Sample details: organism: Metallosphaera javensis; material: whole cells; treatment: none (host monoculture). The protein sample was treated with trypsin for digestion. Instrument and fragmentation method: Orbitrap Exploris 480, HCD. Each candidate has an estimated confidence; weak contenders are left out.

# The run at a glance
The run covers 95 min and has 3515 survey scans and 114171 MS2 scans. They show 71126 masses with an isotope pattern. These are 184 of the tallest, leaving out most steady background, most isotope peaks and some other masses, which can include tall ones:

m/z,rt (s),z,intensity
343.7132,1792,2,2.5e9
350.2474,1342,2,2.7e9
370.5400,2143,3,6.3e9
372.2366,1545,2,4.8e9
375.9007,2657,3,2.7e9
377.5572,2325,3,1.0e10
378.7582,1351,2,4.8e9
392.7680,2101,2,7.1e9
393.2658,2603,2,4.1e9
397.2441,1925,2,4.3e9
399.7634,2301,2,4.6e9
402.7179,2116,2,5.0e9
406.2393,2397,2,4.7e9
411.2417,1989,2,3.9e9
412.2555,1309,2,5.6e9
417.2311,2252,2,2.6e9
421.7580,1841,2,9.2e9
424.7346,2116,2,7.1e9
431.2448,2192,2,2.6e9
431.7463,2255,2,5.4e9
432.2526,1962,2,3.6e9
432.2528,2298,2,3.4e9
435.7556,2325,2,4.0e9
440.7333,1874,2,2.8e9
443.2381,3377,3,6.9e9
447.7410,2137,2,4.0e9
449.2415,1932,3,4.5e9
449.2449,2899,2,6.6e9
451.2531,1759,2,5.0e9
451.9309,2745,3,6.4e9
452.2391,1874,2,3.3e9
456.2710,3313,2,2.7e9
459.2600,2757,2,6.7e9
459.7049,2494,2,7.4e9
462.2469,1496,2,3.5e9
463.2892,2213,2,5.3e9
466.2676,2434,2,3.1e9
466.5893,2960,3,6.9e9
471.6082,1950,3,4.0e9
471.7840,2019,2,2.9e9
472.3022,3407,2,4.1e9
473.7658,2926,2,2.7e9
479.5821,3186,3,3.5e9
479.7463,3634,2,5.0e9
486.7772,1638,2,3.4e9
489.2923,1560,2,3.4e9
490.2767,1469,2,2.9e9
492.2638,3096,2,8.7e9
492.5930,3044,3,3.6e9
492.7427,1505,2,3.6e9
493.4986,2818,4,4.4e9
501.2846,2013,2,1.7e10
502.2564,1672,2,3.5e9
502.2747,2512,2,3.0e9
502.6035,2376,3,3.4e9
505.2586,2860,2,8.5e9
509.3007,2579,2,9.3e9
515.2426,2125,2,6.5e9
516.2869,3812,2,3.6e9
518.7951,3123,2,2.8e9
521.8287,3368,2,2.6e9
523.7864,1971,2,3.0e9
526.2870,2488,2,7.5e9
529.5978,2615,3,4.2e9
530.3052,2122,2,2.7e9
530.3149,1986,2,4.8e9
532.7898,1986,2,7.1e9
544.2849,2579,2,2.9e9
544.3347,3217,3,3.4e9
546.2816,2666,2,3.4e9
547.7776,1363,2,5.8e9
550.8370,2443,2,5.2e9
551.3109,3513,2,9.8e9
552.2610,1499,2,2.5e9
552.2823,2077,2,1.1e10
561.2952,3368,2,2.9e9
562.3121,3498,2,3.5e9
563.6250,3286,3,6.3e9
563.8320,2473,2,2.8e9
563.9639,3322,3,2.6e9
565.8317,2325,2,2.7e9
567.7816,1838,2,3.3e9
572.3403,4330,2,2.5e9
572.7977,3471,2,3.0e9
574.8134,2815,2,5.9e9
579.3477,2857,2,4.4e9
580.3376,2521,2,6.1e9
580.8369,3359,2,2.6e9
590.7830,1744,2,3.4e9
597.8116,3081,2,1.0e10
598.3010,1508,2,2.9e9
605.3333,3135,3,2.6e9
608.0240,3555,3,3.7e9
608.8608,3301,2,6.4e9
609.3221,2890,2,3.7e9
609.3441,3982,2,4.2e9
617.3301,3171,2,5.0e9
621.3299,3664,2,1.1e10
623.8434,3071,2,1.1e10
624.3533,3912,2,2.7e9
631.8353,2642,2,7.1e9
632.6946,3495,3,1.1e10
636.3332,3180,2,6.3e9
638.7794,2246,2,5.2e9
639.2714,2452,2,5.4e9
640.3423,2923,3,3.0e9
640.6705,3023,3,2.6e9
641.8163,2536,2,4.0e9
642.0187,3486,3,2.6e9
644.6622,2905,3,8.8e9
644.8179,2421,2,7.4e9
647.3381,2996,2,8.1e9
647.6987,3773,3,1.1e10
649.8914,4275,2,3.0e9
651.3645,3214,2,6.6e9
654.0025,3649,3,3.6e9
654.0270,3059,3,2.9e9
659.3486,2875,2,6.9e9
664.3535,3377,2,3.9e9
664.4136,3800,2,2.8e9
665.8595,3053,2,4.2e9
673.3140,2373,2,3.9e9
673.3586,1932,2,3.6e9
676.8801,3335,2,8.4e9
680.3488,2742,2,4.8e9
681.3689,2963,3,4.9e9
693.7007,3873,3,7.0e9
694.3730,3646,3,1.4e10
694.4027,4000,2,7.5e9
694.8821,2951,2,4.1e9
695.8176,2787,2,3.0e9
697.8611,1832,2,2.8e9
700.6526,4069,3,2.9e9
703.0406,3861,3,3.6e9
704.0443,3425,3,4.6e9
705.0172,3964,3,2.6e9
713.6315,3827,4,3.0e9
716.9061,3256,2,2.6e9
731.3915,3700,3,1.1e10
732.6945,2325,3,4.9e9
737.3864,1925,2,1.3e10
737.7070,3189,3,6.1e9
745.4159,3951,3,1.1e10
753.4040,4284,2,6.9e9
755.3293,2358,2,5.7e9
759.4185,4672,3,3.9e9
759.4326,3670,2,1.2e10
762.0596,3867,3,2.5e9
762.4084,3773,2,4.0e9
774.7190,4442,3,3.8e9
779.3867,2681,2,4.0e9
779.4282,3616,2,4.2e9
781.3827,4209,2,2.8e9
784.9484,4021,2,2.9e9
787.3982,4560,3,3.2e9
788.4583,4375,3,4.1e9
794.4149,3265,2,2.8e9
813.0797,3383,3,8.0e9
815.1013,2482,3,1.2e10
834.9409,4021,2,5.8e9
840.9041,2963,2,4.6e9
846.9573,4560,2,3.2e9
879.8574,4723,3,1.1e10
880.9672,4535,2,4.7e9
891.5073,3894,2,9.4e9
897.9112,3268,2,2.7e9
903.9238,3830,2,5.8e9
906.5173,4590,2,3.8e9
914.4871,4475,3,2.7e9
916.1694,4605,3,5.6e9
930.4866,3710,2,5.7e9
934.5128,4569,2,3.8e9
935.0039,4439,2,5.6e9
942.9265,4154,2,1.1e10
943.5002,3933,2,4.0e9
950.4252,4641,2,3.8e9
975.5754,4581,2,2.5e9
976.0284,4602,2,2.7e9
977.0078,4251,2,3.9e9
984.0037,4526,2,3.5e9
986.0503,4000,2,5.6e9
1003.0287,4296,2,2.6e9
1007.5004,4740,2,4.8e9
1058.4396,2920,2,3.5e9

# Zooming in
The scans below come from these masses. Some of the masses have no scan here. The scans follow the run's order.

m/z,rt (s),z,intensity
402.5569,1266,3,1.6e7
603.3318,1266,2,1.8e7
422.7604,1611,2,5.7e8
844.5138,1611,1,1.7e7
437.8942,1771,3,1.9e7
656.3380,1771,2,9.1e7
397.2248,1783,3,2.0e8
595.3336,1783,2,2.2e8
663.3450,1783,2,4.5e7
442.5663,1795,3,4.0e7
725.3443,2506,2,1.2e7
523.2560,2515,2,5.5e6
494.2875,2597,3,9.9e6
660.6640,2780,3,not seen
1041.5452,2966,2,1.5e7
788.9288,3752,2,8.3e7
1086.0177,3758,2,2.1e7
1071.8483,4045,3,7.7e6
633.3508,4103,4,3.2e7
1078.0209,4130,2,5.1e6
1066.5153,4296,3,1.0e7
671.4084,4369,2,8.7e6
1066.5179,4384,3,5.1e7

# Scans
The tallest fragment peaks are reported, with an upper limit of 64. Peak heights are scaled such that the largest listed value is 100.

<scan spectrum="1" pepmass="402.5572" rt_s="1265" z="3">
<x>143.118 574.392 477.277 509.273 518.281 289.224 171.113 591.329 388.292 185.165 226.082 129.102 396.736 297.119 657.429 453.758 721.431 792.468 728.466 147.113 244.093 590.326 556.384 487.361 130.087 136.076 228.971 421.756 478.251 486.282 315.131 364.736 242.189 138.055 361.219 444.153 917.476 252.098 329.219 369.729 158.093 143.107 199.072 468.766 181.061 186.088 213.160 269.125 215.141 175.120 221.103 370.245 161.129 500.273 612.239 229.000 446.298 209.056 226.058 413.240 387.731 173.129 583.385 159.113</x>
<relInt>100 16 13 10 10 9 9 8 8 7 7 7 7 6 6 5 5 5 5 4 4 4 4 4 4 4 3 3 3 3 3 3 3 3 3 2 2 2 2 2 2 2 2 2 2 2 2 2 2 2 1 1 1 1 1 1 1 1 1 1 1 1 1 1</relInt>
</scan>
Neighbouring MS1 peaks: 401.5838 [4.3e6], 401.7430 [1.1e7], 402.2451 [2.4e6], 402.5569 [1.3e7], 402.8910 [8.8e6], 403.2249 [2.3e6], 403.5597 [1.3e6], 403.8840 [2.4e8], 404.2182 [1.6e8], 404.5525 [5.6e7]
Putative IDs:
- GIENAM[Oxidation]SVVK[Methyl]K (probable)
Peak annotations: 143.118 = a2; 574.392 = y5; 509.273 = y9-H2O²⁺; 518.281 = y9²⁺; 289.224 = y2; 171.113 = b2; 388.292 = y3; 226.082 = EN-H2O internal; 129.102 = y1-H2O; 396.736 = y7²⁺; 297.119 = ENA-H2O internal; 657.429 = y6-CH4SO; 453.758 = y8²⁺; 721.431 = y6; 792.468 = y7; 728.466 = y7-CH4SO; 147.113 = y1; 244.093 = EN internal; 556.384 = y5-H2O; 487.361 = y4; 130.087 = y1-NH3; 486.282 = y9-CH4SO²⁺; 315.131 = ENA internal; 364.736 = y7-CH4SO²⁺; 242.189 = VK[Methyl] internal; 361.219 = y6²⁺; 329.219 = y6-CH4SO²⁺; 158.093 = NA-CO internal; 186.088 = NA internal; 387.731 = y7-H2O²⁺

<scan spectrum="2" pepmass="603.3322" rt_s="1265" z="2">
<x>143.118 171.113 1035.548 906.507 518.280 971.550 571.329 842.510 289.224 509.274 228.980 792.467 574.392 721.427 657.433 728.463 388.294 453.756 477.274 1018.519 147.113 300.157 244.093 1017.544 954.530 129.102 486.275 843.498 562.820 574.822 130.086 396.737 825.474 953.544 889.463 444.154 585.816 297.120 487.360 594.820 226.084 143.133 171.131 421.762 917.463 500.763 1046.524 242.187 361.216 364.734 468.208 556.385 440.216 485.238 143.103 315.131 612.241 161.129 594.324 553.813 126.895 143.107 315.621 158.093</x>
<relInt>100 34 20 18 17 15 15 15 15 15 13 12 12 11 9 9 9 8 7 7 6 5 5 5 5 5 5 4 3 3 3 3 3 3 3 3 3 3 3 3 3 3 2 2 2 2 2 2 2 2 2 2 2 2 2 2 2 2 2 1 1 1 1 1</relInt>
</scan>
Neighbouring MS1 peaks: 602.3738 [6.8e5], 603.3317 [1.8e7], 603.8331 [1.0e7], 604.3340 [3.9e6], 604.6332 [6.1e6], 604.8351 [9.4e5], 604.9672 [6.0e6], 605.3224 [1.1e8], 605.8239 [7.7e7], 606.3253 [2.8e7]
Same neutral mass as scan 1, at another charge and at about the same time. Recurring here: that scan's y4, y5, y6, y6²⁺, y7, y7²⁺, y8²⁺ and y9²⁺.
Putative IDs:
- GIENAM[Oxidation]SVVK[Methyl]K (probable)
Peak annotations: 143.118 = a2; 171.113 = b2; 1035.548 = y9; 906.507 = y8; 518.280 = y9²⁺; 971.550 = y9-CH4SO; 842.510 = y8-CH4SO; 289.224 = y2; 509.274 = y9-H2O²⁺; 792.467 = y7; 574.392 = y5; 721.427 = y6; 657.433 = y6-CH4SO; 728.463 = y7-CH4SO; 388.294 = y3; 453.756 = y8²⁺; 1018.519 = y9-NH3; 147.113 = y1; 300.157 = b3; 244.093 = EN internal; 1017.544 = y9-H2O; 129.102 = y1-H2O; 574.822 = y10²⁺; 130.086 = y1-NH3; 396.737 = y7²⁺; 297.120 = ENA-H2O internal; 487.360 = y4; 594.820 = precursor-NH3²⁺; 226.084 = EN-H2O internal; 421.762 = y8-CH4SO²⁺; 242.187 = VK[Methyl] internal; 361.216 = y6²⁺; 364.734 = y7-CH4SO²⁺; 468.208 = b5-NH3; 556.385 = y5-H2O; 485.238 = b5; 315.131 = ENA internal; 594.324 = precursor-H2O²⁺

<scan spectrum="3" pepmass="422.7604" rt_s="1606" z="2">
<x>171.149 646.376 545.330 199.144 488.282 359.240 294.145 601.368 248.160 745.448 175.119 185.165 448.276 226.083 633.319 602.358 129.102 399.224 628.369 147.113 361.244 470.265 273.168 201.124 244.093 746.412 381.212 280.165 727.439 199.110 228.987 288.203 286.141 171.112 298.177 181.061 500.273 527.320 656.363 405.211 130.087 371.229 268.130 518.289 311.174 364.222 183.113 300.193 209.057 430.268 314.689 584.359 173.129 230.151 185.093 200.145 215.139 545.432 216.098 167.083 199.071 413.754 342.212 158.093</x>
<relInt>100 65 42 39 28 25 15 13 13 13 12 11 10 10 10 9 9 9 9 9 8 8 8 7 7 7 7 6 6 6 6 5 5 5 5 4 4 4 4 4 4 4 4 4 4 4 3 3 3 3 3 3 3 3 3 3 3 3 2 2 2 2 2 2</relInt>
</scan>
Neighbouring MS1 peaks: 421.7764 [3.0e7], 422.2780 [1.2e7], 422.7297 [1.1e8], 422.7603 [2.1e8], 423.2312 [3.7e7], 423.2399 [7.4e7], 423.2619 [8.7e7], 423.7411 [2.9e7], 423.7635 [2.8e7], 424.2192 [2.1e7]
Putative IDs:
- VVTPSLTK (confident)
Peak annotations: 171.149 = a2; 646.376 = y6; 545.330 = y5; 199.144 = b2; 248.160 = y2; 745.448 = y7; 448.276 = y4; 129.102 = y1-H2O; 399.224 = TPSL internal; 628.369 = y6-H2O; 147.113 = y1; 361.244 = y3; 273.168 = y5²⁺; 201.124 = VT internal; 280.165 = VTP-H2O internal; 727.439 = y7-H2O; 199.110 = TP internal; 286.141 = TPS internal; 171.112 = TP-CO internal; 298.177 = VTP internal; 527.320 = y5-H2O; 130.087 = y1-NH3; 268.130 = TPS-H2O internal; 364.222 = y7-H2O²⁺; 183.113 = VT-H2O internal; 300.193 = b3; 430.268 = y4-H2O; 314.689 = y6-H2O²⁺; 173.129 = VT-CO internal; 230.151 = y2-H2O; 185.093 = PS internal; 200.145 = b2 iso1; 215.139 = LT internal; 167.083 = PS-H2O internal; 413.754 = precursor-H2O²⁺

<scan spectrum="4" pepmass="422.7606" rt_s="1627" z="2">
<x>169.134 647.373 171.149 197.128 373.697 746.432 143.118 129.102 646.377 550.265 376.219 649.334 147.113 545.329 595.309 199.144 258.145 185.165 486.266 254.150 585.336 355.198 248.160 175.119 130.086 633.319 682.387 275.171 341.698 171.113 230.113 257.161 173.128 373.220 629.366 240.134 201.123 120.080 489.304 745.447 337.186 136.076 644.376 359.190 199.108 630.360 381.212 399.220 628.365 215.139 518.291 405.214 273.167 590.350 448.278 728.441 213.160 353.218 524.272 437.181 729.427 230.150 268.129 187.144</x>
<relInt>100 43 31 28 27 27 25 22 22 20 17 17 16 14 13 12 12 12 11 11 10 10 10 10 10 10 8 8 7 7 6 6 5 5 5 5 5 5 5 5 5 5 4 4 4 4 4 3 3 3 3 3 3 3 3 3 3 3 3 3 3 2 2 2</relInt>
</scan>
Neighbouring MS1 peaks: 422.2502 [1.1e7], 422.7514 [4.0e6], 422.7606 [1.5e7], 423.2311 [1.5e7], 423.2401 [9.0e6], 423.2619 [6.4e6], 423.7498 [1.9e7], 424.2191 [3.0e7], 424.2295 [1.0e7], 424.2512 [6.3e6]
The same precursor as scan 3 and at about the same time. Shared peaks include scan 3's b2, y1, y2, y4, y5, y5²⁺, y6 and y7.
Putative IDs:
- VVTPSLTK (confident)
Peak annotations: 171.149 = a2; 129.102 = y1-H2O; 646.377 = y6; 147.113 = y1; 545.329 = y5; 199.144 = b2; 248.160 = y2; 130.086 = y1-NH3; 745.447 = y7; 628.365 = y6-H2O; 273.167 = y5²⁺; 448.278 = y4; 230.150 = y2-H2O

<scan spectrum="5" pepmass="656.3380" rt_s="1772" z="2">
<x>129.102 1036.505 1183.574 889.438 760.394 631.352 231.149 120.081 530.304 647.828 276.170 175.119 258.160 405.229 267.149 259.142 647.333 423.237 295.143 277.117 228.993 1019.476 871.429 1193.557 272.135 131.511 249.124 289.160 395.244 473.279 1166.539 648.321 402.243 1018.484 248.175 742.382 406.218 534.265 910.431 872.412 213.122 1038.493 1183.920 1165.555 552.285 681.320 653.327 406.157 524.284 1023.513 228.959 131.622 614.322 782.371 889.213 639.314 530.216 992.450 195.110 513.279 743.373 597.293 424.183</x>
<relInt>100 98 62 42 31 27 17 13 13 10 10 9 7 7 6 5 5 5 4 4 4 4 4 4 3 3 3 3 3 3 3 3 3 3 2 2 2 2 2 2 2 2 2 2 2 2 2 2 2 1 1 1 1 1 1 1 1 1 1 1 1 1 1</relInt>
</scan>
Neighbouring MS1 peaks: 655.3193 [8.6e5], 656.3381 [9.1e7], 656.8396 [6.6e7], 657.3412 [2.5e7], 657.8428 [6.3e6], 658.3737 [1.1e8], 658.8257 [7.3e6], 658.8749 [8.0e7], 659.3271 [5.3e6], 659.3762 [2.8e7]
Putative IDs:
- KFFEETGAINR (confident)
Peak annotations: 1036.505 = y9; 1183.574 = y10; 889.438 = y8; 760.394 = y7; 631.352 = y6; 120.081 = imm(F); 530.304 = y5; 647.828 = precursor-NH3²⁺; 276.170 = b2; 175.119 = y1; 258.160 = b2-H2O; 405.229 = b3-H2O; 267.149 = FF-CO internal; 259.142 = b2-NH3; 647.333 = precursor-H2O²⁺; 423.237 = b3; 295.143 = FF internal; 277.117 = FE internal; 1019.476 = y9-NH3; 871.429 = y8-H2O; 272.135 = y2-NH3; 249.124 = FE-CO internal; 289.160 = y2; 395.244 = a3; 473.279 = y4; 1166.539 = y10-NH3; 402.243 = y3; 248.175 = a2; 742.382 = y7-H2O; 910.431 = b8; 872.412 = y8-NH3; 1165.555 = y10-H2O; 552.285 = b4; 681.320 = b5; 653.327 = a5; 406.157 = FEE internal; 524.284 = a4; 1023.513 = b9; 614.322 = y6-NH3; 782.371 = b6; 513.279 = y5-NH3; 743.373 = y7-NH3; 424.183 = FFE internal

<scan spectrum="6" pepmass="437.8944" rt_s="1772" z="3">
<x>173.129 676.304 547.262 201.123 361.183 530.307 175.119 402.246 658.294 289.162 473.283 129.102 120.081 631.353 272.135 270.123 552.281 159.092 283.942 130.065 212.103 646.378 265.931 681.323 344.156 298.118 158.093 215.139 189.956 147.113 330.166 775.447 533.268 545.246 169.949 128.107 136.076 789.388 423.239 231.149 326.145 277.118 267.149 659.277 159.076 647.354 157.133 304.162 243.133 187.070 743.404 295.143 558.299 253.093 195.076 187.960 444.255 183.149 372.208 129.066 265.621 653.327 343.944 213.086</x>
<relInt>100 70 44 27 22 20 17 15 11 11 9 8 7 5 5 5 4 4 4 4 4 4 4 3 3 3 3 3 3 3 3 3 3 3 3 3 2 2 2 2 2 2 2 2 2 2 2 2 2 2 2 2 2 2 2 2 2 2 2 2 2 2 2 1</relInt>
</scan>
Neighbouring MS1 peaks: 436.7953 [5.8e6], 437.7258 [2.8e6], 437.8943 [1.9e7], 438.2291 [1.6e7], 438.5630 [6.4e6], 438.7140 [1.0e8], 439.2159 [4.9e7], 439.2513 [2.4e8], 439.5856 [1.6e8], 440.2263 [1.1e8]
The same neutral mass as scan 5, at another charge and at about the same time. The peaks in common include that scan's b4, b5, y1, y2, y3, y4, y5 and y6.
Putative IDs:
- KFFEETGAINR (confident)
Peak annotations: 530.307 = y5; 175.119 = y1; 402.246 = y3; 289.162 = y2; 473.283 = y4; 120.081 = imm(F); 631.353 = y6; 272.135 = y2-NH3; 552.281 = b4; 681.323 = b5; 158.093 = y1-NH3; 423.239 = b3; 653.327 = a5
Likely co-fragmented peptide: SLEWGER, 2+, precursor 438.71. Ions: 201.123 = b2; 304.162 = y2; 330.166 = b3; 361.183 = y3; 547.262 = y4; 676.304 = y5; 789.388 = y6

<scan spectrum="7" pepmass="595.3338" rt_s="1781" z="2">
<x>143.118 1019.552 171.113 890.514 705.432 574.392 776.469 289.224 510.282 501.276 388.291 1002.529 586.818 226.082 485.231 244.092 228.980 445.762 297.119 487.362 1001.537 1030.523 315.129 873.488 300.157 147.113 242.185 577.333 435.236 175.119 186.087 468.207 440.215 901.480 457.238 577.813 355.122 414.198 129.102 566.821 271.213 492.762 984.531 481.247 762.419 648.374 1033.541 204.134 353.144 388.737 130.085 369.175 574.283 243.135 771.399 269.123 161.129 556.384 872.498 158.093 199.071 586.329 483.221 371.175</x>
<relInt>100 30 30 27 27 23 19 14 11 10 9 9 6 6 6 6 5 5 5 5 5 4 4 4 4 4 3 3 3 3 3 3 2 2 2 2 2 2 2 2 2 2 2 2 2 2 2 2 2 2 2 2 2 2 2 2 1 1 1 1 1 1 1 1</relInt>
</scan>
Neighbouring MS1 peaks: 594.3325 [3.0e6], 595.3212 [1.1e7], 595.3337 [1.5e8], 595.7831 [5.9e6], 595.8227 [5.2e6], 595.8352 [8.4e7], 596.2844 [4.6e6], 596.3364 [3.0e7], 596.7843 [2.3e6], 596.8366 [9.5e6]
Relative to scan 1, the neutral mass is about 16.00 Da lighter. Shared peaks include scan 1's b2, y1, y2, y3, y4 and y5. Shifted by that mass, divided by the ion's charge: scan 1's y6 to 705.432, y7 to 776.469, y7²⁺ to 388.737, y8²⁺ to 445.762, y9²⁺ to 510.282.
Putative IDs:
- GIENAMSVVK[Methyl]K (likely)
- GIENAMSVVKK[Methyl] (unlikely)
Peak annotations for the leading candidate: 143.118 = a2; 1019.552 = y9; 171.113 = b2; 890.514 = y8; 705.432 = y6; 574.392 = y5; 776.469 = y7; 289.224 = y2; 510.282 = y9²⁺; 501.276 = y9-H2O²⁺; 388.291 = y3; 1002.529 = y9-NH3; 586.818 = precursor-NH3²⁺; 226.082 = EN-H2O internal; 485.231 = b5; 244.092 = EN internal; 445.762 = y8²⁺; 297.119 = ENA-H2O internal; 487.362 = y4; 1001.537 = y9-H2O; 315.129 = ENA internal; 873.488 = y8-NH3; 300.157 = b3; 147.113 = y1; 242.185 = VK[Methyl] internal; 186.087 = NA internal; 468.207 = b5-NH3; 457.238 = a5; 414.198 = b4; 129.102 = y1-H2O; 566.821 = y10²⁺; 271.213 = y2-H2O; 388.737 = y7²⁺; 130.085 = y1-NH3; 243.135 = IE internal; 556.384 = y5-H2O; 872.498 = y8-H2O; 158.093 = NA-CO internal; 586.329 = precursor-H2O²⁺

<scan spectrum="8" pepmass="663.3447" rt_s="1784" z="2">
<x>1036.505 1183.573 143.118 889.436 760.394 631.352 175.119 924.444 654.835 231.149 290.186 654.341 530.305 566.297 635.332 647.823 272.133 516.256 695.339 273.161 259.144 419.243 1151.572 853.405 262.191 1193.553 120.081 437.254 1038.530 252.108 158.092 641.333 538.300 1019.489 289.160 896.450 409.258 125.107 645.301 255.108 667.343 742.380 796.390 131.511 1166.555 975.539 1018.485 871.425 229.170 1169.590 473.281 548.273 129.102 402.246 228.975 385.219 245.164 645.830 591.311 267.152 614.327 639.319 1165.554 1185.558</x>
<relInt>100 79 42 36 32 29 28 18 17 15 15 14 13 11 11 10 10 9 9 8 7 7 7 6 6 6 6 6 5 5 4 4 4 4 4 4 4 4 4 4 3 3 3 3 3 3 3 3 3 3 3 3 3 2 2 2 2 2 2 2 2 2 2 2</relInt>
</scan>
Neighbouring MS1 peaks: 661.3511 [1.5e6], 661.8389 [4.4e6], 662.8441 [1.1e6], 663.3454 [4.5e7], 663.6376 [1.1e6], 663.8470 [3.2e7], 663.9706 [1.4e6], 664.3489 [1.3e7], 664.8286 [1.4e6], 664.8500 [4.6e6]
Against scan 5, this peptide measures about 14.01 Da heavier. Recurring here: scan 5's y3, y4, y5, y6, y7, y8, y9 and y10. Moved by the same mass: scan 5's b2 to 290.186, b3 to 437.254, b4 to 566.297, b5 to 695.339, b6 to 796.390.
Putative IDs:
- K[Methyl]FFEETGAINR (probable)
Peak annotations: 1036.505 = y9; 1183.573 = y10; 889.436 = y8; 760.394 = y7; 631.352 = y6; 175.119 = y1; 924.444 = b8; 654.835 = precursor-NH3²⁺; 290.186 = b2; 654.341 = precursor-H2O²⁺; 530.305 = y5; 566.297 = b4; 272.133 = y2-NH3; 695.339 = b5; 273.161 = b2-NH3; 419.243 = b3-H2O; 1151.572 = b10; 853.405 = b7; 262.191 = a2; 120.081 = imm(F); 437.254 = b3; 158.092 = y1-NH3; 538.300 = a4; 289.160 = y2; 896.450 = a8; 409.258 = a3; 667.343 = a5; 742.380 = y7-H2O; 796.390 = b6; 1166.555 = y10-NH3; 1018.485 = y9-H2O; 871.425 = y8-H2O; 473.281 = y4; 402.246 = y3; 385.219 = y3-NH3; 614.327 = y6-NH3; 1165.554 = y10-H2O

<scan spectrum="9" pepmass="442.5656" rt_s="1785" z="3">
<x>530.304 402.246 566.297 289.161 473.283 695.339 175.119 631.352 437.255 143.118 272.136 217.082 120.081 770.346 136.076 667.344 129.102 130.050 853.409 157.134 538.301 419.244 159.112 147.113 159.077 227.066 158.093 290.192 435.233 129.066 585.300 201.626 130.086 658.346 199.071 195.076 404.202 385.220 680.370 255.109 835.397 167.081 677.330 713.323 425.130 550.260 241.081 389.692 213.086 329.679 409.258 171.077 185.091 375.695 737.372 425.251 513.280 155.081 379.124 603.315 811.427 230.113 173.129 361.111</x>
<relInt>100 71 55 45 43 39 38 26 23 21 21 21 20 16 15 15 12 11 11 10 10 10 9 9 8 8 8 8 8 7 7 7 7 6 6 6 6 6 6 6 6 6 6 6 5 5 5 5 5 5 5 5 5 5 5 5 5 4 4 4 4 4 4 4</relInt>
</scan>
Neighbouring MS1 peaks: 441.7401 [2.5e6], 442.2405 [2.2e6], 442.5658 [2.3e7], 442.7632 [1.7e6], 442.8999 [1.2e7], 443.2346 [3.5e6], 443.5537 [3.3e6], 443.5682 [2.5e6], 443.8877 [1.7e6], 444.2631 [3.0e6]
The same neutral mass as scan 8, at another charge and at about the same time. The peaks in common include scan 8's b5, b7, y1, y2, y3, y4, y5 and y6.
Putative IDs:
- K[Methyl]FFEETGAINR (probable)
Peak annotations: 530.304 = y5; 402.246 = y3; 566.297 = b4; 289.161 = y2; 473.283 = y4; 695.339 = b5; 175.119 = y1; 631.352 = y6; 437.255 = b3; 272.136 = y2-NH3; 120.081 = imm(F); 667.344 = a5; 853.409 = b7; 538.301 = a4; 419.244 = b3-H2O; 159.077 = TG internal; 158.093 = y1-NH3; 129.066 = GA internal; 201.626 = y3²⁺; 385.220 = y3-NH3; 835.397 = b7-H2O; 677.330 = b5-H2O; 389.692 = b6-H2O²⁺; 409.258 = a3; 513.280 = y5-NH3; 230.113 = TGA internal

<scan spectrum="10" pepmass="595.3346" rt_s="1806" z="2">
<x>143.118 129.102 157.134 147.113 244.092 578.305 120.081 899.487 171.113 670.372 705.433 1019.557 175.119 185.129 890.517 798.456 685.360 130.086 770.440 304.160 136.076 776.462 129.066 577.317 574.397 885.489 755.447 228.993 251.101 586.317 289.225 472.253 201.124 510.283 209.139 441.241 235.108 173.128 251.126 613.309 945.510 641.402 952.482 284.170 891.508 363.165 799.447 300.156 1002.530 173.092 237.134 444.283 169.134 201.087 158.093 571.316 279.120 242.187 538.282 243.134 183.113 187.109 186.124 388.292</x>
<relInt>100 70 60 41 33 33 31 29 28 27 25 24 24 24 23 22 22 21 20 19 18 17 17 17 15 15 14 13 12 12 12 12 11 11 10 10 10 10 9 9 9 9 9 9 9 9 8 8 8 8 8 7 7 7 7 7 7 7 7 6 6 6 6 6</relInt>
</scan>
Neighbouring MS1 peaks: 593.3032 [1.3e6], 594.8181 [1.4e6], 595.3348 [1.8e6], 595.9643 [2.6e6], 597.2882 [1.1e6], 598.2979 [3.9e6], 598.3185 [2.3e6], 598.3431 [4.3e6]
Against scan 1, this peptide measures about 16.00 Da lighter. Recurring here: that scan's b2, y1, y2, y3 and y5. Shifted by that mass, divided by the ion's charge: scan 1's y6 to 705.433, y9²⁺ to 510.283.
Putative IDs:
- GIENAMSVVK[Methyl]K (probable)
Peak annotations: 143.118 = a2; 129.102 = y1-H2O; 147.113 = y1; 171.113 = b2; 705.433 = y6; 1019.557 = y9; 890.517 = y8; 130.086 = y1-NH3; 574.397 = y5; 289.225 = y2; 510.283 = y9²⁺; 300.156 = b3; 1002.530 = y9-NH3; 388.292 = y3

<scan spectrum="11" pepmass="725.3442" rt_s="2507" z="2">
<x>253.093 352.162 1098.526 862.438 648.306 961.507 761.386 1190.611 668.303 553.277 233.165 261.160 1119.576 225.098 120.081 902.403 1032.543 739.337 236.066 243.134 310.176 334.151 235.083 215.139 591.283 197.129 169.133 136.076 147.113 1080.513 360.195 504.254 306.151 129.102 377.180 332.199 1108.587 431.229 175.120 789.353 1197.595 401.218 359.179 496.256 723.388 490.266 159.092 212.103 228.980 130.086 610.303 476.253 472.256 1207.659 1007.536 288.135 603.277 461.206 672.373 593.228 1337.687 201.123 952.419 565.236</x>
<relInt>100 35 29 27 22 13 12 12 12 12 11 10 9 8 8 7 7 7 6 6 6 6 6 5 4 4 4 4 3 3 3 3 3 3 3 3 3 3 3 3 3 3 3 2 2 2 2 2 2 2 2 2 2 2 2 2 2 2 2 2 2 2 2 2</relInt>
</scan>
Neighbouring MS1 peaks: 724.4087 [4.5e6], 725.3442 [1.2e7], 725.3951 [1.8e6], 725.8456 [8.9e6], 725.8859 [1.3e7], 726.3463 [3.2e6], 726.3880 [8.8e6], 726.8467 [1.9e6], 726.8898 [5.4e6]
Putative IDs:
- DHVPVYAN[Deamidated]GWYK (confident)
Peak annotations: 253.093 = b2; 352.162 = b3; 1098.526 = y9; 668.303 = y5; 553.277 = y4; 225.098 = a2; 902.403 = y7; 739.337 = y6; 310.176 = y2; 334.151 = b3-H2O; 235.083 = b2-H2O; 197.129 = VP internal; 169.133 = VP-CO internal; 136.076 = imm(Y); 147.113 = y1; 129.102 = y1-H2O; 431.229 = PVYA internal; 1197.595 = y10; 496.256 = y3; 159.092 = imm(W); 130.086 = y1-NH3; 603.277 = PVYAN[Deamidated]G internal

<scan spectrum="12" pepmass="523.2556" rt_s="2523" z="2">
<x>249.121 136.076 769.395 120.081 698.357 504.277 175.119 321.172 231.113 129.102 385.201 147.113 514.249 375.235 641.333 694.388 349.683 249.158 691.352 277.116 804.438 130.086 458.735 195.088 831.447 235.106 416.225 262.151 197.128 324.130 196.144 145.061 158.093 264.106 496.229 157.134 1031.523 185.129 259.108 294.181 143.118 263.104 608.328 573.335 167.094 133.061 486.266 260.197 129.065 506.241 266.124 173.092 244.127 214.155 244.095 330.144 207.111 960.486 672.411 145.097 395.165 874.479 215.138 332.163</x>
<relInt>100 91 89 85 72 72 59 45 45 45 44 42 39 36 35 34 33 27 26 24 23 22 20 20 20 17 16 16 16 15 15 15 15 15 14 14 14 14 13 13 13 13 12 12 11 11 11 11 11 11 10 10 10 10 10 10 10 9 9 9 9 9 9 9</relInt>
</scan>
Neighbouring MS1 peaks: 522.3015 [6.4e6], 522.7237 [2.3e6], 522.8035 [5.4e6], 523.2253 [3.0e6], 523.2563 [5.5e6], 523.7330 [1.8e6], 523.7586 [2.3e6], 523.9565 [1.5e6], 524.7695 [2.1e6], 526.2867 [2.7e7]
Putative IDs:
- EFAGHELSR (confident)
Peak annotations: 249.121 = a2; 769.395 = y7; 120.081 = imm(F); 698.357 = y6; 504.277 = y4; 175.119 = y1; 321.172 = y5²⁺; 385.201 = y7²⁺; 514.249 = precursor-H2O²⁺; 375.235 = y3; 641.333 = y5; 349.683 = y6²⁺; 277.116 = b2; 458.735 = y8²⁺; 195.088 = GH internal; 262.151 = y2; 324.130 = GHE internal; 158.093 = y1-NH3; 259.108 = b2-H2O; 167.094 = GH-CO internal; 486.266 = y4-H2O; 129.065 = AG internal; 266.124 = AGH internal; 244.127 = y4-NH3²⁺; 330.144 = b3-H2O; 395.165 = AGHE internal

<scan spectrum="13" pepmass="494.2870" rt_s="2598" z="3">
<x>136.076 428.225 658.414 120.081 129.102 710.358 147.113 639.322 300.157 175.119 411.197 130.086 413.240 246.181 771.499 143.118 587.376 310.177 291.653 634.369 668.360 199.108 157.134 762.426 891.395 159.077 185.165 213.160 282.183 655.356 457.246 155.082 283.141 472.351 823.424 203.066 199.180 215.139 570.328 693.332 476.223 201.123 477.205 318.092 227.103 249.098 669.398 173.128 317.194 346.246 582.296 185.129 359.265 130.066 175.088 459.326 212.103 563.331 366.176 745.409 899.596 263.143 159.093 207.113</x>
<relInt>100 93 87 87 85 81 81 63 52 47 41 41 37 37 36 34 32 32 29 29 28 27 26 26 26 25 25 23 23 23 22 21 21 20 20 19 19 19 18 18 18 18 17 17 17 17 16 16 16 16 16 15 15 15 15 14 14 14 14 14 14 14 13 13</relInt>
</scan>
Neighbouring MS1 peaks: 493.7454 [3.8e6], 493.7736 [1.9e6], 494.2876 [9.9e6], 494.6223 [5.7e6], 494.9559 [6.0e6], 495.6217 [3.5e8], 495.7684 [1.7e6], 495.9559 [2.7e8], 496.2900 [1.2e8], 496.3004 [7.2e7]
Putative IDs:
- KGGGQPGGALADLIVK (confident)
Peak annotations: 428.225 = b5; 658.414 = y6; 129.102 = y1-H2O; 710.358 = b9; 147.113 = y1; 639.322 = b8; 300.157 = LAD internal; 411.197 = b5-NH3; 130.086 = y1-NH3; 413.240 = LADL internal; 246.181 = y2; 771.499 = y7; 587.376 = y5; 291.653 = b7²⁺; 283.141 = b4-NH3; 472.351 = y4; 693.332 = b9-NH3; 582.296 = b7; 359.265 = y3; 212.103 = PGG internal; 263.143 = b6²⁺

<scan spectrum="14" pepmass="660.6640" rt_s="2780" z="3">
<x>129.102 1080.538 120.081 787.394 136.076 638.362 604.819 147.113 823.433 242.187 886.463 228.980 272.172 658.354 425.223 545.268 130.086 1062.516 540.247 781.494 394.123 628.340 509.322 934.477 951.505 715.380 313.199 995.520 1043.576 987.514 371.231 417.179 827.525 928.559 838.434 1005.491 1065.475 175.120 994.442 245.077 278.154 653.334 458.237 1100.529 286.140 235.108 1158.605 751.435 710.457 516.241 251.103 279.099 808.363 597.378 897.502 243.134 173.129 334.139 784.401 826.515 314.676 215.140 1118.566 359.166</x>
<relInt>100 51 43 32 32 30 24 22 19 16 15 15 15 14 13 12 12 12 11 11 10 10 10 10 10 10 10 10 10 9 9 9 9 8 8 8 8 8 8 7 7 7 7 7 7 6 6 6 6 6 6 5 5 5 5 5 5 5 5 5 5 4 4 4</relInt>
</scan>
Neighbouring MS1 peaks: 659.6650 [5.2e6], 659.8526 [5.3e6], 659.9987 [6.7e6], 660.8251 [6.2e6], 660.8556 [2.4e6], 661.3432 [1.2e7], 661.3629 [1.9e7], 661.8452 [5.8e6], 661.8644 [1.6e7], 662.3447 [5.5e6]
Putative IDs:
- KYGLIAEDDLM[Oxidation]SPEINR (likely)
Peak annotations: 136.076 = imm(Y); 628.340 = y5; 715.380 = y6; 1005.491 = b9; 175.120 = y1; 314.676 = y5²⁺; 1118.566 = b10
Likely co-fragmented peptide: YDDFALTHVIK, 2+, precursor 661.34. Ions: 147.113 = y1; 279.099 = b2; 394.123 = b3; 597.378 = y5; 710.457 = y6; 781.494 = y7; 928.559 = y8

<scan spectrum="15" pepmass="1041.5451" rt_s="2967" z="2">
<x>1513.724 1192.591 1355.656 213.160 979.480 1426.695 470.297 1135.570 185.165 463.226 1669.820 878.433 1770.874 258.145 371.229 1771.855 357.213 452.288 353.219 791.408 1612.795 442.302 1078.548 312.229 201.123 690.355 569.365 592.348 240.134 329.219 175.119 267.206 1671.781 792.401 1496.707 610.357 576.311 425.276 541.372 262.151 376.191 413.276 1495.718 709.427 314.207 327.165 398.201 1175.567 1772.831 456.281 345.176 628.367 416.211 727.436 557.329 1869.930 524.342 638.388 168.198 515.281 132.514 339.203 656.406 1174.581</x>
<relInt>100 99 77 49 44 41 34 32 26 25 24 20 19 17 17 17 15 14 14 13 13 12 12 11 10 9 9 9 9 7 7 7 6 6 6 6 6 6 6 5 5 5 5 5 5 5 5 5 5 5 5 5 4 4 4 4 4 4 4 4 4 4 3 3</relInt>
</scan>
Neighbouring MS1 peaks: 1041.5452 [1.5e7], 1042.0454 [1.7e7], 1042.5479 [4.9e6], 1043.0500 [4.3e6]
Putative IDs: not identified

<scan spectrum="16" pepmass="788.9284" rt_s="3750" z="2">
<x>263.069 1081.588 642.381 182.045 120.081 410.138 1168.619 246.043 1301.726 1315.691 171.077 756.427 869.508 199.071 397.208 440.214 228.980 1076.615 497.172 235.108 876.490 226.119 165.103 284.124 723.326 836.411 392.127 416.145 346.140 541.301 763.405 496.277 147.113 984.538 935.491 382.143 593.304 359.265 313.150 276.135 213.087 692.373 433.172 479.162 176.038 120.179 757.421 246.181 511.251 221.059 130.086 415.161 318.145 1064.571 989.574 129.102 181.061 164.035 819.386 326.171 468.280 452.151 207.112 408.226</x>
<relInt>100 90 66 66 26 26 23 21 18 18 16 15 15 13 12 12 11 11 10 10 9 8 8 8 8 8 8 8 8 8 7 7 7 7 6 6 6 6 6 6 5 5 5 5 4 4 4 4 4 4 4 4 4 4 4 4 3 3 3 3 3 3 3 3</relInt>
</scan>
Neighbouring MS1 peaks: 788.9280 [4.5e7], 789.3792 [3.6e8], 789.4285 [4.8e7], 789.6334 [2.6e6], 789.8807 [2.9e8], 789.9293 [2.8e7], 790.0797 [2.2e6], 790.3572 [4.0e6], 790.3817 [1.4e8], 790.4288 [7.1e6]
Putative IDs:
- FQPQSILAVASRPY (probable)
Peak annotations: 120.081 = imm(F); 1301.726 = y12; 1076.615 = y10; 876.490 = y8; 763.405 = y7; 984.538 = b9; 593.304 = y5; 276.135 = b2; 692.373 = y6; 989.574 = y9

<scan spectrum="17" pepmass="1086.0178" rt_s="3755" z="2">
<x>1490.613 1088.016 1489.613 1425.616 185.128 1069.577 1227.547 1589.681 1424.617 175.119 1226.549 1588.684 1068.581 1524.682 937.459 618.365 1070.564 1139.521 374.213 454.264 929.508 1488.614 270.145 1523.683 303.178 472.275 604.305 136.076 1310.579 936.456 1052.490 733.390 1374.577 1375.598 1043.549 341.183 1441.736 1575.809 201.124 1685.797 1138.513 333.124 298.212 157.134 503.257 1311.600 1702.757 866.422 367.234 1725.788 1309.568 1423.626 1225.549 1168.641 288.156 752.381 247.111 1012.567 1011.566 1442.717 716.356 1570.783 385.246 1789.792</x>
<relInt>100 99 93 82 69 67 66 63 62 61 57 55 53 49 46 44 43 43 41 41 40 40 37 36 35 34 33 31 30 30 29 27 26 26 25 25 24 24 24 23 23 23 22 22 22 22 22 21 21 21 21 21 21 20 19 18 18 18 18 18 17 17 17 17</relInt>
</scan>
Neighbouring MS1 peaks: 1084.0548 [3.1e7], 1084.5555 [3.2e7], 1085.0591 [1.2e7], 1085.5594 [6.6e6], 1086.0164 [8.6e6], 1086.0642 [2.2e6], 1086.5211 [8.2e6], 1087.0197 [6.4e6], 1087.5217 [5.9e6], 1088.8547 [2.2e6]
Putative IDs:
- IALSSLVDM[Oxidation]SSDANFTEAGAR (confident)
Peak annotations: 185.128 = b2; 175.119 = y1; 374.213 = y4; 454.264 = b5-H2O; 270.145 = LSS-H2O internal; 303.178 = y3; 472.275 = b5; 604.305 = y6; 936.456 = y9; 1138.513 = y11; 298.212 = b3; 157.134 = a2; 503.257 = y5; 367.234 = b4-H2O; 1225.549 = y12; 288.156 = LSS internal; 385.246 = b4

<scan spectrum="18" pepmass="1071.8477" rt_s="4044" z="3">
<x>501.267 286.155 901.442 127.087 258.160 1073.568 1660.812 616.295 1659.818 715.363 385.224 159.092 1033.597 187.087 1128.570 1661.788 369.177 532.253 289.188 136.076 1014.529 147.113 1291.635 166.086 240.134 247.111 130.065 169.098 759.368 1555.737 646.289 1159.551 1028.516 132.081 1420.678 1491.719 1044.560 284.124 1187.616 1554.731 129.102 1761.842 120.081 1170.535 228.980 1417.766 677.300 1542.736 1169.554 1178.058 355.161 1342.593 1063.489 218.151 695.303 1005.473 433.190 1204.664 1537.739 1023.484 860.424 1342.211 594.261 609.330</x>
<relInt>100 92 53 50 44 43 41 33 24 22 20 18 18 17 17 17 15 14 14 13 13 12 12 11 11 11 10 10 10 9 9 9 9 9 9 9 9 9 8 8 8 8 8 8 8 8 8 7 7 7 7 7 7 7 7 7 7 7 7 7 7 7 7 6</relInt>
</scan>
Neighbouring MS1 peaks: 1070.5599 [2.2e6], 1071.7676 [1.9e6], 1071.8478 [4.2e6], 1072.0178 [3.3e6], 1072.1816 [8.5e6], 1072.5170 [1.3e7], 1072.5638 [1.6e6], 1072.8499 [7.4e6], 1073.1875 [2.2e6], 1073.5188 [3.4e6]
Putative IDs:
- VWVM[Oxidation]GGTIN[Deamidated]GHGNITPAAEYNIWVDPDAAK (probable)
- VWVM[Oxidation]GGTINGHGN[Deamidated]ITPAAEYNIWVDPDAAK (unlikely)
Peak annotations for the leading candidate: 501.267 = y5; 286.155 = b2; 901.442 = y8; 258.160 = a2; 1660.812 = y15 iso1; 616.295 = y6; 1659.818 = y15; 715.363 = y7; 385.224 = b3; 159.092 = imm(W); 1128.570 = y10; 369.177 = PAAE internal; 289.188 = y3; 136.076 = imm(Y); 1014.529 = y9; 147.113 = y1; 1291.635 = y11; 240.134 = PAA internal; 247.111 = VM[Oxidation] internal; 169.098 = PA internal; 1555.737 = b15 iso1; 1420.678 = y12; 1491.719 = y13; 284.124 = PDA internal; 1554.731 = b15; 129.102 = y1-H2O; 1169.554 = b11; 355.161 = PDAA internal; 218.151 = y2; 433.190 = WVM[Oxidation] internal

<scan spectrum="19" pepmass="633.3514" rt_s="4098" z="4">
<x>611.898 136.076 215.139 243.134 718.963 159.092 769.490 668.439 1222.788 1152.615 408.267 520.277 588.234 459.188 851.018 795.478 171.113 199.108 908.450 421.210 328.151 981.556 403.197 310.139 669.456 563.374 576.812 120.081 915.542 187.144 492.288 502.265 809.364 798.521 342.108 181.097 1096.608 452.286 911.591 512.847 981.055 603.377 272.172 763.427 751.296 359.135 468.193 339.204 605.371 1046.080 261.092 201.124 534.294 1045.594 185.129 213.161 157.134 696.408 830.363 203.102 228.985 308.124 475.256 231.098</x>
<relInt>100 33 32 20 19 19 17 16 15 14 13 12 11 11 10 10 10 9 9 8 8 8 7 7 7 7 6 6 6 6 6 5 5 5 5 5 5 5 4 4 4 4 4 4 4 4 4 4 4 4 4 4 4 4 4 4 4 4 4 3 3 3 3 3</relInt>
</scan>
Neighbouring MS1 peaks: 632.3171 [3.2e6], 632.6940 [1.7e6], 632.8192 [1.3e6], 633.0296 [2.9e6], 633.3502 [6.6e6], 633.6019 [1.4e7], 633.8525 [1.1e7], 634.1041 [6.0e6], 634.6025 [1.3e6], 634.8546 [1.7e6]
Putative IDs:
- LEPTEMEYTTLPTLIEK[Methyl]LK[Methyl]PR (possible)
- LEPTEMEYTTLPTLIE[Methyl]KLK[Methyl]PR (unlikely)
- LEPTEMEYTTLPTLIE[Methyl]K[Methyl]LKPR (unlikely)
Peak annotations for the leading candidate: 611.898 = y10²⁺; 136.076 = imm(Y); 215.139 = a2; 243.134 = b2; 718.963 = y12²⁺; 769.490 = y13²⁺; 668.439 = y11²⁺; 1222.788 = y10; 408.267 = y10³⁺; 588.234 = PTEME internal; 459.188 = PTEM internal; 851.018 = y14²⁺; 171.113 = PT-CO internal; 199.108 = PT internal; 328.151 = EPT internal; 981.556 = y16²⁺ iso1; 310.139 = EPT-H2O internal; 563.374 = y9²⁺; 915.542 = y15²⁺; 798.521 = y6; 181.097 = PT-H2O internal; 911.591 = y7; 512.847 = y8²⁺; 981.055 = y16²⁺; 603.377 = y10-NH3²⁺; 272.172 = y2; 763.427 = y19³⁺; 751.296 = PTEMEY internal; 261.092 = EM internal; 1045.594 = y17²⁺; 830.363 = b7; 203.102 = TT internal; 231.098 = TE internal

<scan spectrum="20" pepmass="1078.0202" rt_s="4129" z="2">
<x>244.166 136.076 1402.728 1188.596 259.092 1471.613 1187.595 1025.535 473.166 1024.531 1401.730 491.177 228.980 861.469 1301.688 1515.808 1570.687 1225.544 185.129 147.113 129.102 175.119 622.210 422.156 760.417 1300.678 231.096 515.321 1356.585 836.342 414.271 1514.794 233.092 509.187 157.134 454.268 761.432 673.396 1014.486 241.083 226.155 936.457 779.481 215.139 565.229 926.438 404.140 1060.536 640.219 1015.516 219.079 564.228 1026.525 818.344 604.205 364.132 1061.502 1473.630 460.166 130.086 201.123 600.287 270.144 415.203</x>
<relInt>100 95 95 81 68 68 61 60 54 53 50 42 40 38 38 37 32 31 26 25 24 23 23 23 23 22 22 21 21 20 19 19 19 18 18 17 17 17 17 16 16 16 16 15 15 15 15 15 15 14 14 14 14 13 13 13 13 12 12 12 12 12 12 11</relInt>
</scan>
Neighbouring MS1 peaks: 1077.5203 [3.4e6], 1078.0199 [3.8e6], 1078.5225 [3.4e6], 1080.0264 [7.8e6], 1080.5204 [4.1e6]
Against scan 17, this peptide measures about 16.00 Da lighter. The peaks in common include scan 17's b2, y1, y9 and y12.
Putative IDs:
- IALSSLVDMSSDANFTEAGAR (probable)
Peak annotations: 1471.613 = y14; 1570.687 = y15; 1225.544 = y12; 185.129 = b2; 175.119 = y1; 1356.585 = y13; 157.134 = a2; 454.268 = b5-H2O; 936.457 = y9
Likely co-fragmented peptide: EEYSMITLYYTSGTTGLPK, 2+, precursor 1077.52. Ions: 147.113 = y1; 244.166 = y2; 259.092 = b2; 414.271 = y4; 422.156 = b3; 509.187 = b4; 515.321 = y5; 760.417 = y8; 861.469 = y9; 1024.531 = y10; 1187.595 = y11; 1300.678 = y12; 1401.730 = y13

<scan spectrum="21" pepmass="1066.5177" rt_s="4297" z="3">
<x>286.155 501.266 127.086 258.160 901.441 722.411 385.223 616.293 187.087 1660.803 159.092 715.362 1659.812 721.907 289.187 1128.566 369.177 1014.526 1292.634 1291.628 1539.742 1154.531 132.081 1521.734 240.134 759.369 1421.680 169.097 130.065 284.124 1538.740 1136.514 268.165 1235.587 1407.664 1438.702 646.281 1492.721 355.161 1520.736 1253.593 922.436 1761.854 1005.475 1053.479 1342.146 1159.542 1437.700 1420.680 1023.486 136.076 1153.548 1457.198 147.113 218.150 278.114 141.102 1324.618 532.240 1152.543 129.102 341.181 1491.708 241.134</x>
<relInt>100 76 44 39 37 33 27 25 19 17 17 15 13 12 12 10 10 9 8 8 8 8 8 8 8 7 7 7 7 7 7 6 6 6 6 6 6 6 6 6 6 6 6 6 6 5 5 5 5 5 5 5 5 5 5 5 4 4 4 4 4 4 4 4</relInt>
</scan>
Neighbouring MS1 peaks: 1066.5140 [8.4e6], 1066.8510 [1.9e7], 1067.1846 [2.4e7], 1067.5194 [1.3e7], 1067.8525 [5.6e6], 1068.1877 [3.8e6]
Against scan 18, this peptide measures about 15.99 Da lighter. Recurring here: that scan's y7, y8, y9, y10, y11, y12, y13 and y15. Moved by the same mass: scan 18's b11 to 1153.548, b15 to 1538.740.
Putative IDs:
- VWVMGGTIN[Deamidated]GHGNITPAAEYNIWVDPDAAK (probable)
- VWVMGGTINGHGN[Deamidated]ITPAAEYNIWVDPDAAK (unlikely)
Peak annotations for the leading candidate: 286.155 = b2; 501.266 = y5; 258.160 = a2; 901.441 = y8; 385.223 = b3; 616.293 = y6; 1660.803 = y15 iso1; 159.092 = imm(W); 715.362 = y7; 1659.812 = y15; 289.187 = y3; 1128.566 = y10; 369.177 = PAAE internal; 1014.526 = y9; 1292.634 = y11 iso1; 1291.628 = y11; 1539.742 = b15 iso1; 1521.734 = b15-H2O iso1; 240.134 = PAA internal; 1421.680 = y12 iso1; 169.097 = PA internal; 284.124 = PDA internal; 1538.740 = b15; 1136.514 = b11-NH3; 1438.702 = b14 iso1; 646.281 = PAAEYN internal; 1492.721 = y13 iso1; 355.161 = PDAA internal; 1520.736 = b15-H2O; 1437.700 = b14; 1420.680 = y12; 136.076 = imm(Y); 1153.548 = b11; 147.113 = y1; 218.150 = y2; 278.114 = YN internal; 141.102 = PA-CO internal; 1324.618 = b13; 532.240 = PAAEY internal; 129.102 = y1-H2O; 341.181 = TPAA internal; 1491.708 = y13

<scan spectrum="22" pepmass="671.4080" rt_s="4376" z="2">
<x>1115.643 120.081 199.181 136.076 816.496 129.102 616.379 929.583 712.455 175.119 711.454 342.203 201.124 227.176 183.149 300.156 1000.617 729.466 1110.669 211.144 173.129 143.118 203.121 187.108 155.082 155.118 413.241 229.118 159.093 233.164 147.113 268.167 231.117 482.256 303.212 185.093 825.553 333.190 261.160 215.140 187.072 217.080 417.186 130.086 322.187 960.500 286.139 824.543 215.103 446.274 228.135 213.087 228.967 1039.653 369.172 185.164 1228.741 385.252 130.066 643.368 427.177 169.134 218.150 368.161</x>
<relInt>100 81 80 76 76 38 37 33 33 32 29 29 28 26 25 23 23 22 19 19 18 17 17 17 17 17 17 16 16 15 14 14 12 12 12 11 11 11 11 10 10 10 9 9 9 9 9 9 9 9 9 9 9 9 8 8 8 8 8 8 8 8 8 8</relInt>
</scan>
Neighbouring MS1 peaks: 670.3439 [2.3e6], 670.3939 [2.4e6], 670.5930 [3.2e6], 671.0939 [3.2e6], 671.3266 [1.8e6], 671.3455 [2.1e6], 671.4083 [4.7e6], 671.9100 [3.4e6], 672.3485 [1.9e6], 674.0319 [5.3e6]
Putative IDs:
- IIDALSLGLLGTR (confident)
Peak annotations: 1115.643 = y11; 199.181 = a2; 816.496 = y8; 616.379 = y6; 929.583 = y9; 175.119 = y1; 711.454 = y7-H2O; 342.203 = b3; 201.124 = LS internal; 227.176 = b2; 300.156 = IDA internal; 1000.617 = y10; 729.466 = y7; 173.129 = LS-CO internal; 413.241 = b4; 229.118 = ID internal; 333.190 = y3; 187.072 = DA internal; 446.274 = y4; 1228.741 = y12

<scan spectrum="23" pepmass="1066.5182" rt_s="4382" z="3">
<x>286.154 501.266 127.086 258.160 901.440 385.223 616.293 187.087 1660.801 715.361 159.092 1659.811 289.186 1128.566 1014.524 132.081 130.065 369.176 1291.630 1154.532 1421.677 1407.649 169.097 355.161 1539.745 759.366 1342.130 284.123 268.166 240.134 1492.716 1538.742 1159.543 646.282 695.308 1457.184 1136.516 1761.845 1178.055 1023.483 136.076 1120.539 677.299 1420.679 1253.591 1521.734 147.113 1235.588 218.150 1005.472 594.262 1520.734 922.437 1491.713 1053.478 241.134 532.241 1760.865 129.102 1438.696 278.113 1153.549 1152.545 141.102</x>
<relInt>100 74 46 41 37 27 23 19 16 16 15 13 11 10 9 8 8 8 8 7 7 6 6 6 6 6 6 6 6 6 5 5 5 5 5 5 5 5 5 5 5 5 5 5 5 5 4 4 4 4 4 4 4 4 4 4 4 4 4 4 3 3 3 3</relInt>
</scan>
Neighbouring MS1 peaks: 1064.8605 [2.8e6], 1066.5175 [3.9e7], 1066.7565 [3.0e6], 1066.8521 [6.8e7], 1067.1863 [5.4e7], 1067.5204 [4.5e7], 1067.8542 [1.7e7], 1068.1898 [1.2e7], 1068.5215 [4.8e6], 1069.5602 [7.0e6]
Same precursor as scan 21. The peaks in common include scan 21's y7, y8, y9, y10, y11, y12, y13 and y15.
Putative IDs:
- VWVMGGTIN[Deamidated]GHGNITPAAEYNIWVDPDAAK (likely)
- VWVMGGTINGHGN[Deamidated]ITPAAEYNIWVDPDAAK (unlikely)
Peak annotations for the leading candidate: 286.154 = b2; 501.266 = y5; 258.160 = a2; 901.440 = y8; 385.223 = b3; 616.293 = y6; 1660.801 = y15 iso1; 715.361 = y7; 159.092 = imm(W); 1659.811 = y15; 289.186 = y3; 1128.566 = y10; 1014.524 = y9; 369.176 = PAAE internal; 1291.630 = y11; 1421.677 = y12 iso1; 169.097 = PA internal; 355.161 = PDAA internal; 1539.745 = b15 iso1; 284.123 = PDA internal; 240.134 = PAA internal; 1492.716 = y13 iso1; 1538.742 = b15; 646.282 = PAAEYN internal; 1136.516 = b11-NH3; 136.076 = imm(Y); 1420.679 = y12; 1521.734 = b15-H2O iso1; 147.113 = y1; 218.150 = y2; 1520.734 = b15-H2O; 1491.713 = y13; 532.241 = PAAEY internal; 129.102 = y1-H2O; 278.113 = YN internal; 1153.549 = b11; 141.102 = PA-CO internal

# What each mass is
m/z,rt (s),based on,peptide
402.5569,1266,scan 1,GIENAM[Oxidation]SVVK[Methyl]K
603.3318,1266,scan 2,GIENAM[Oxidation]SVVK[Methyl]K
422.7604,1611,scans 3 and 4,VVTPSLTK
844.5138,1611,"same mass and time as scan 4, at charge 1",VVTPSLTK
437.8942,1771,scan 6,KFFEETGAINR
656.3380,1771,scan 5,KFFEETGAINR
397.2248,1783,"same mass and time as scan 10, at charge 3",GIENAMSVVK[Methyl]K
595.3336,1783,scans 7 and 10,GIENAMSVVK[Methyl]K
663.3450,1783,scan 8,K[Methyl]FFEETGAINR
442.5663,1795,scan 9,K[Methyl]FFEETGAINR
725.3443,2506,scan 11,DHVPVYAN[Deamidated]GWYK
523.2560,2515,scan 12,EFAGHELSR
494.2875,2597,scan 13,KGGGQPGGALADLIVK
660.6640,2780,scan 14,KYGLIAEDDLM[Oxidation]SPEINR (uncertain)
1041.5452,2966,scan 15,not assigned
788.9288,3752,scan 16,FQPQSILAVASRPY
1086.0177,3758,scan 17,IALSSLVDM[Oxidation]SSDANFTEAGAR
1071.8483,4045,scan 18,VWVM[Oxidation]GGTIN[Deamidated]GHGNITPAAEYNIWVDPDAAK (site uncertain)
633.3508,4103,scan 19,LEPTEMEYTTLPTLIEK[Methyl]LK[Methyl]PR (site uncertain)
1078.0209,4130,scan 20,IALSSLVDMSSDANFTEAGAR
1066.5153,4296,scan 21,VWVMGGTIN[Deamidated]GHGNITPAAEYNIWVDPDAAK (site uncertain)
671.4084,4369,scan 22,IIDALSLGLLGTR
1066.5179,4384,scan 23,VWVMGGTIN[Deamidated]GHGNITPAAEYNIWVDPDAAK (site uncertain)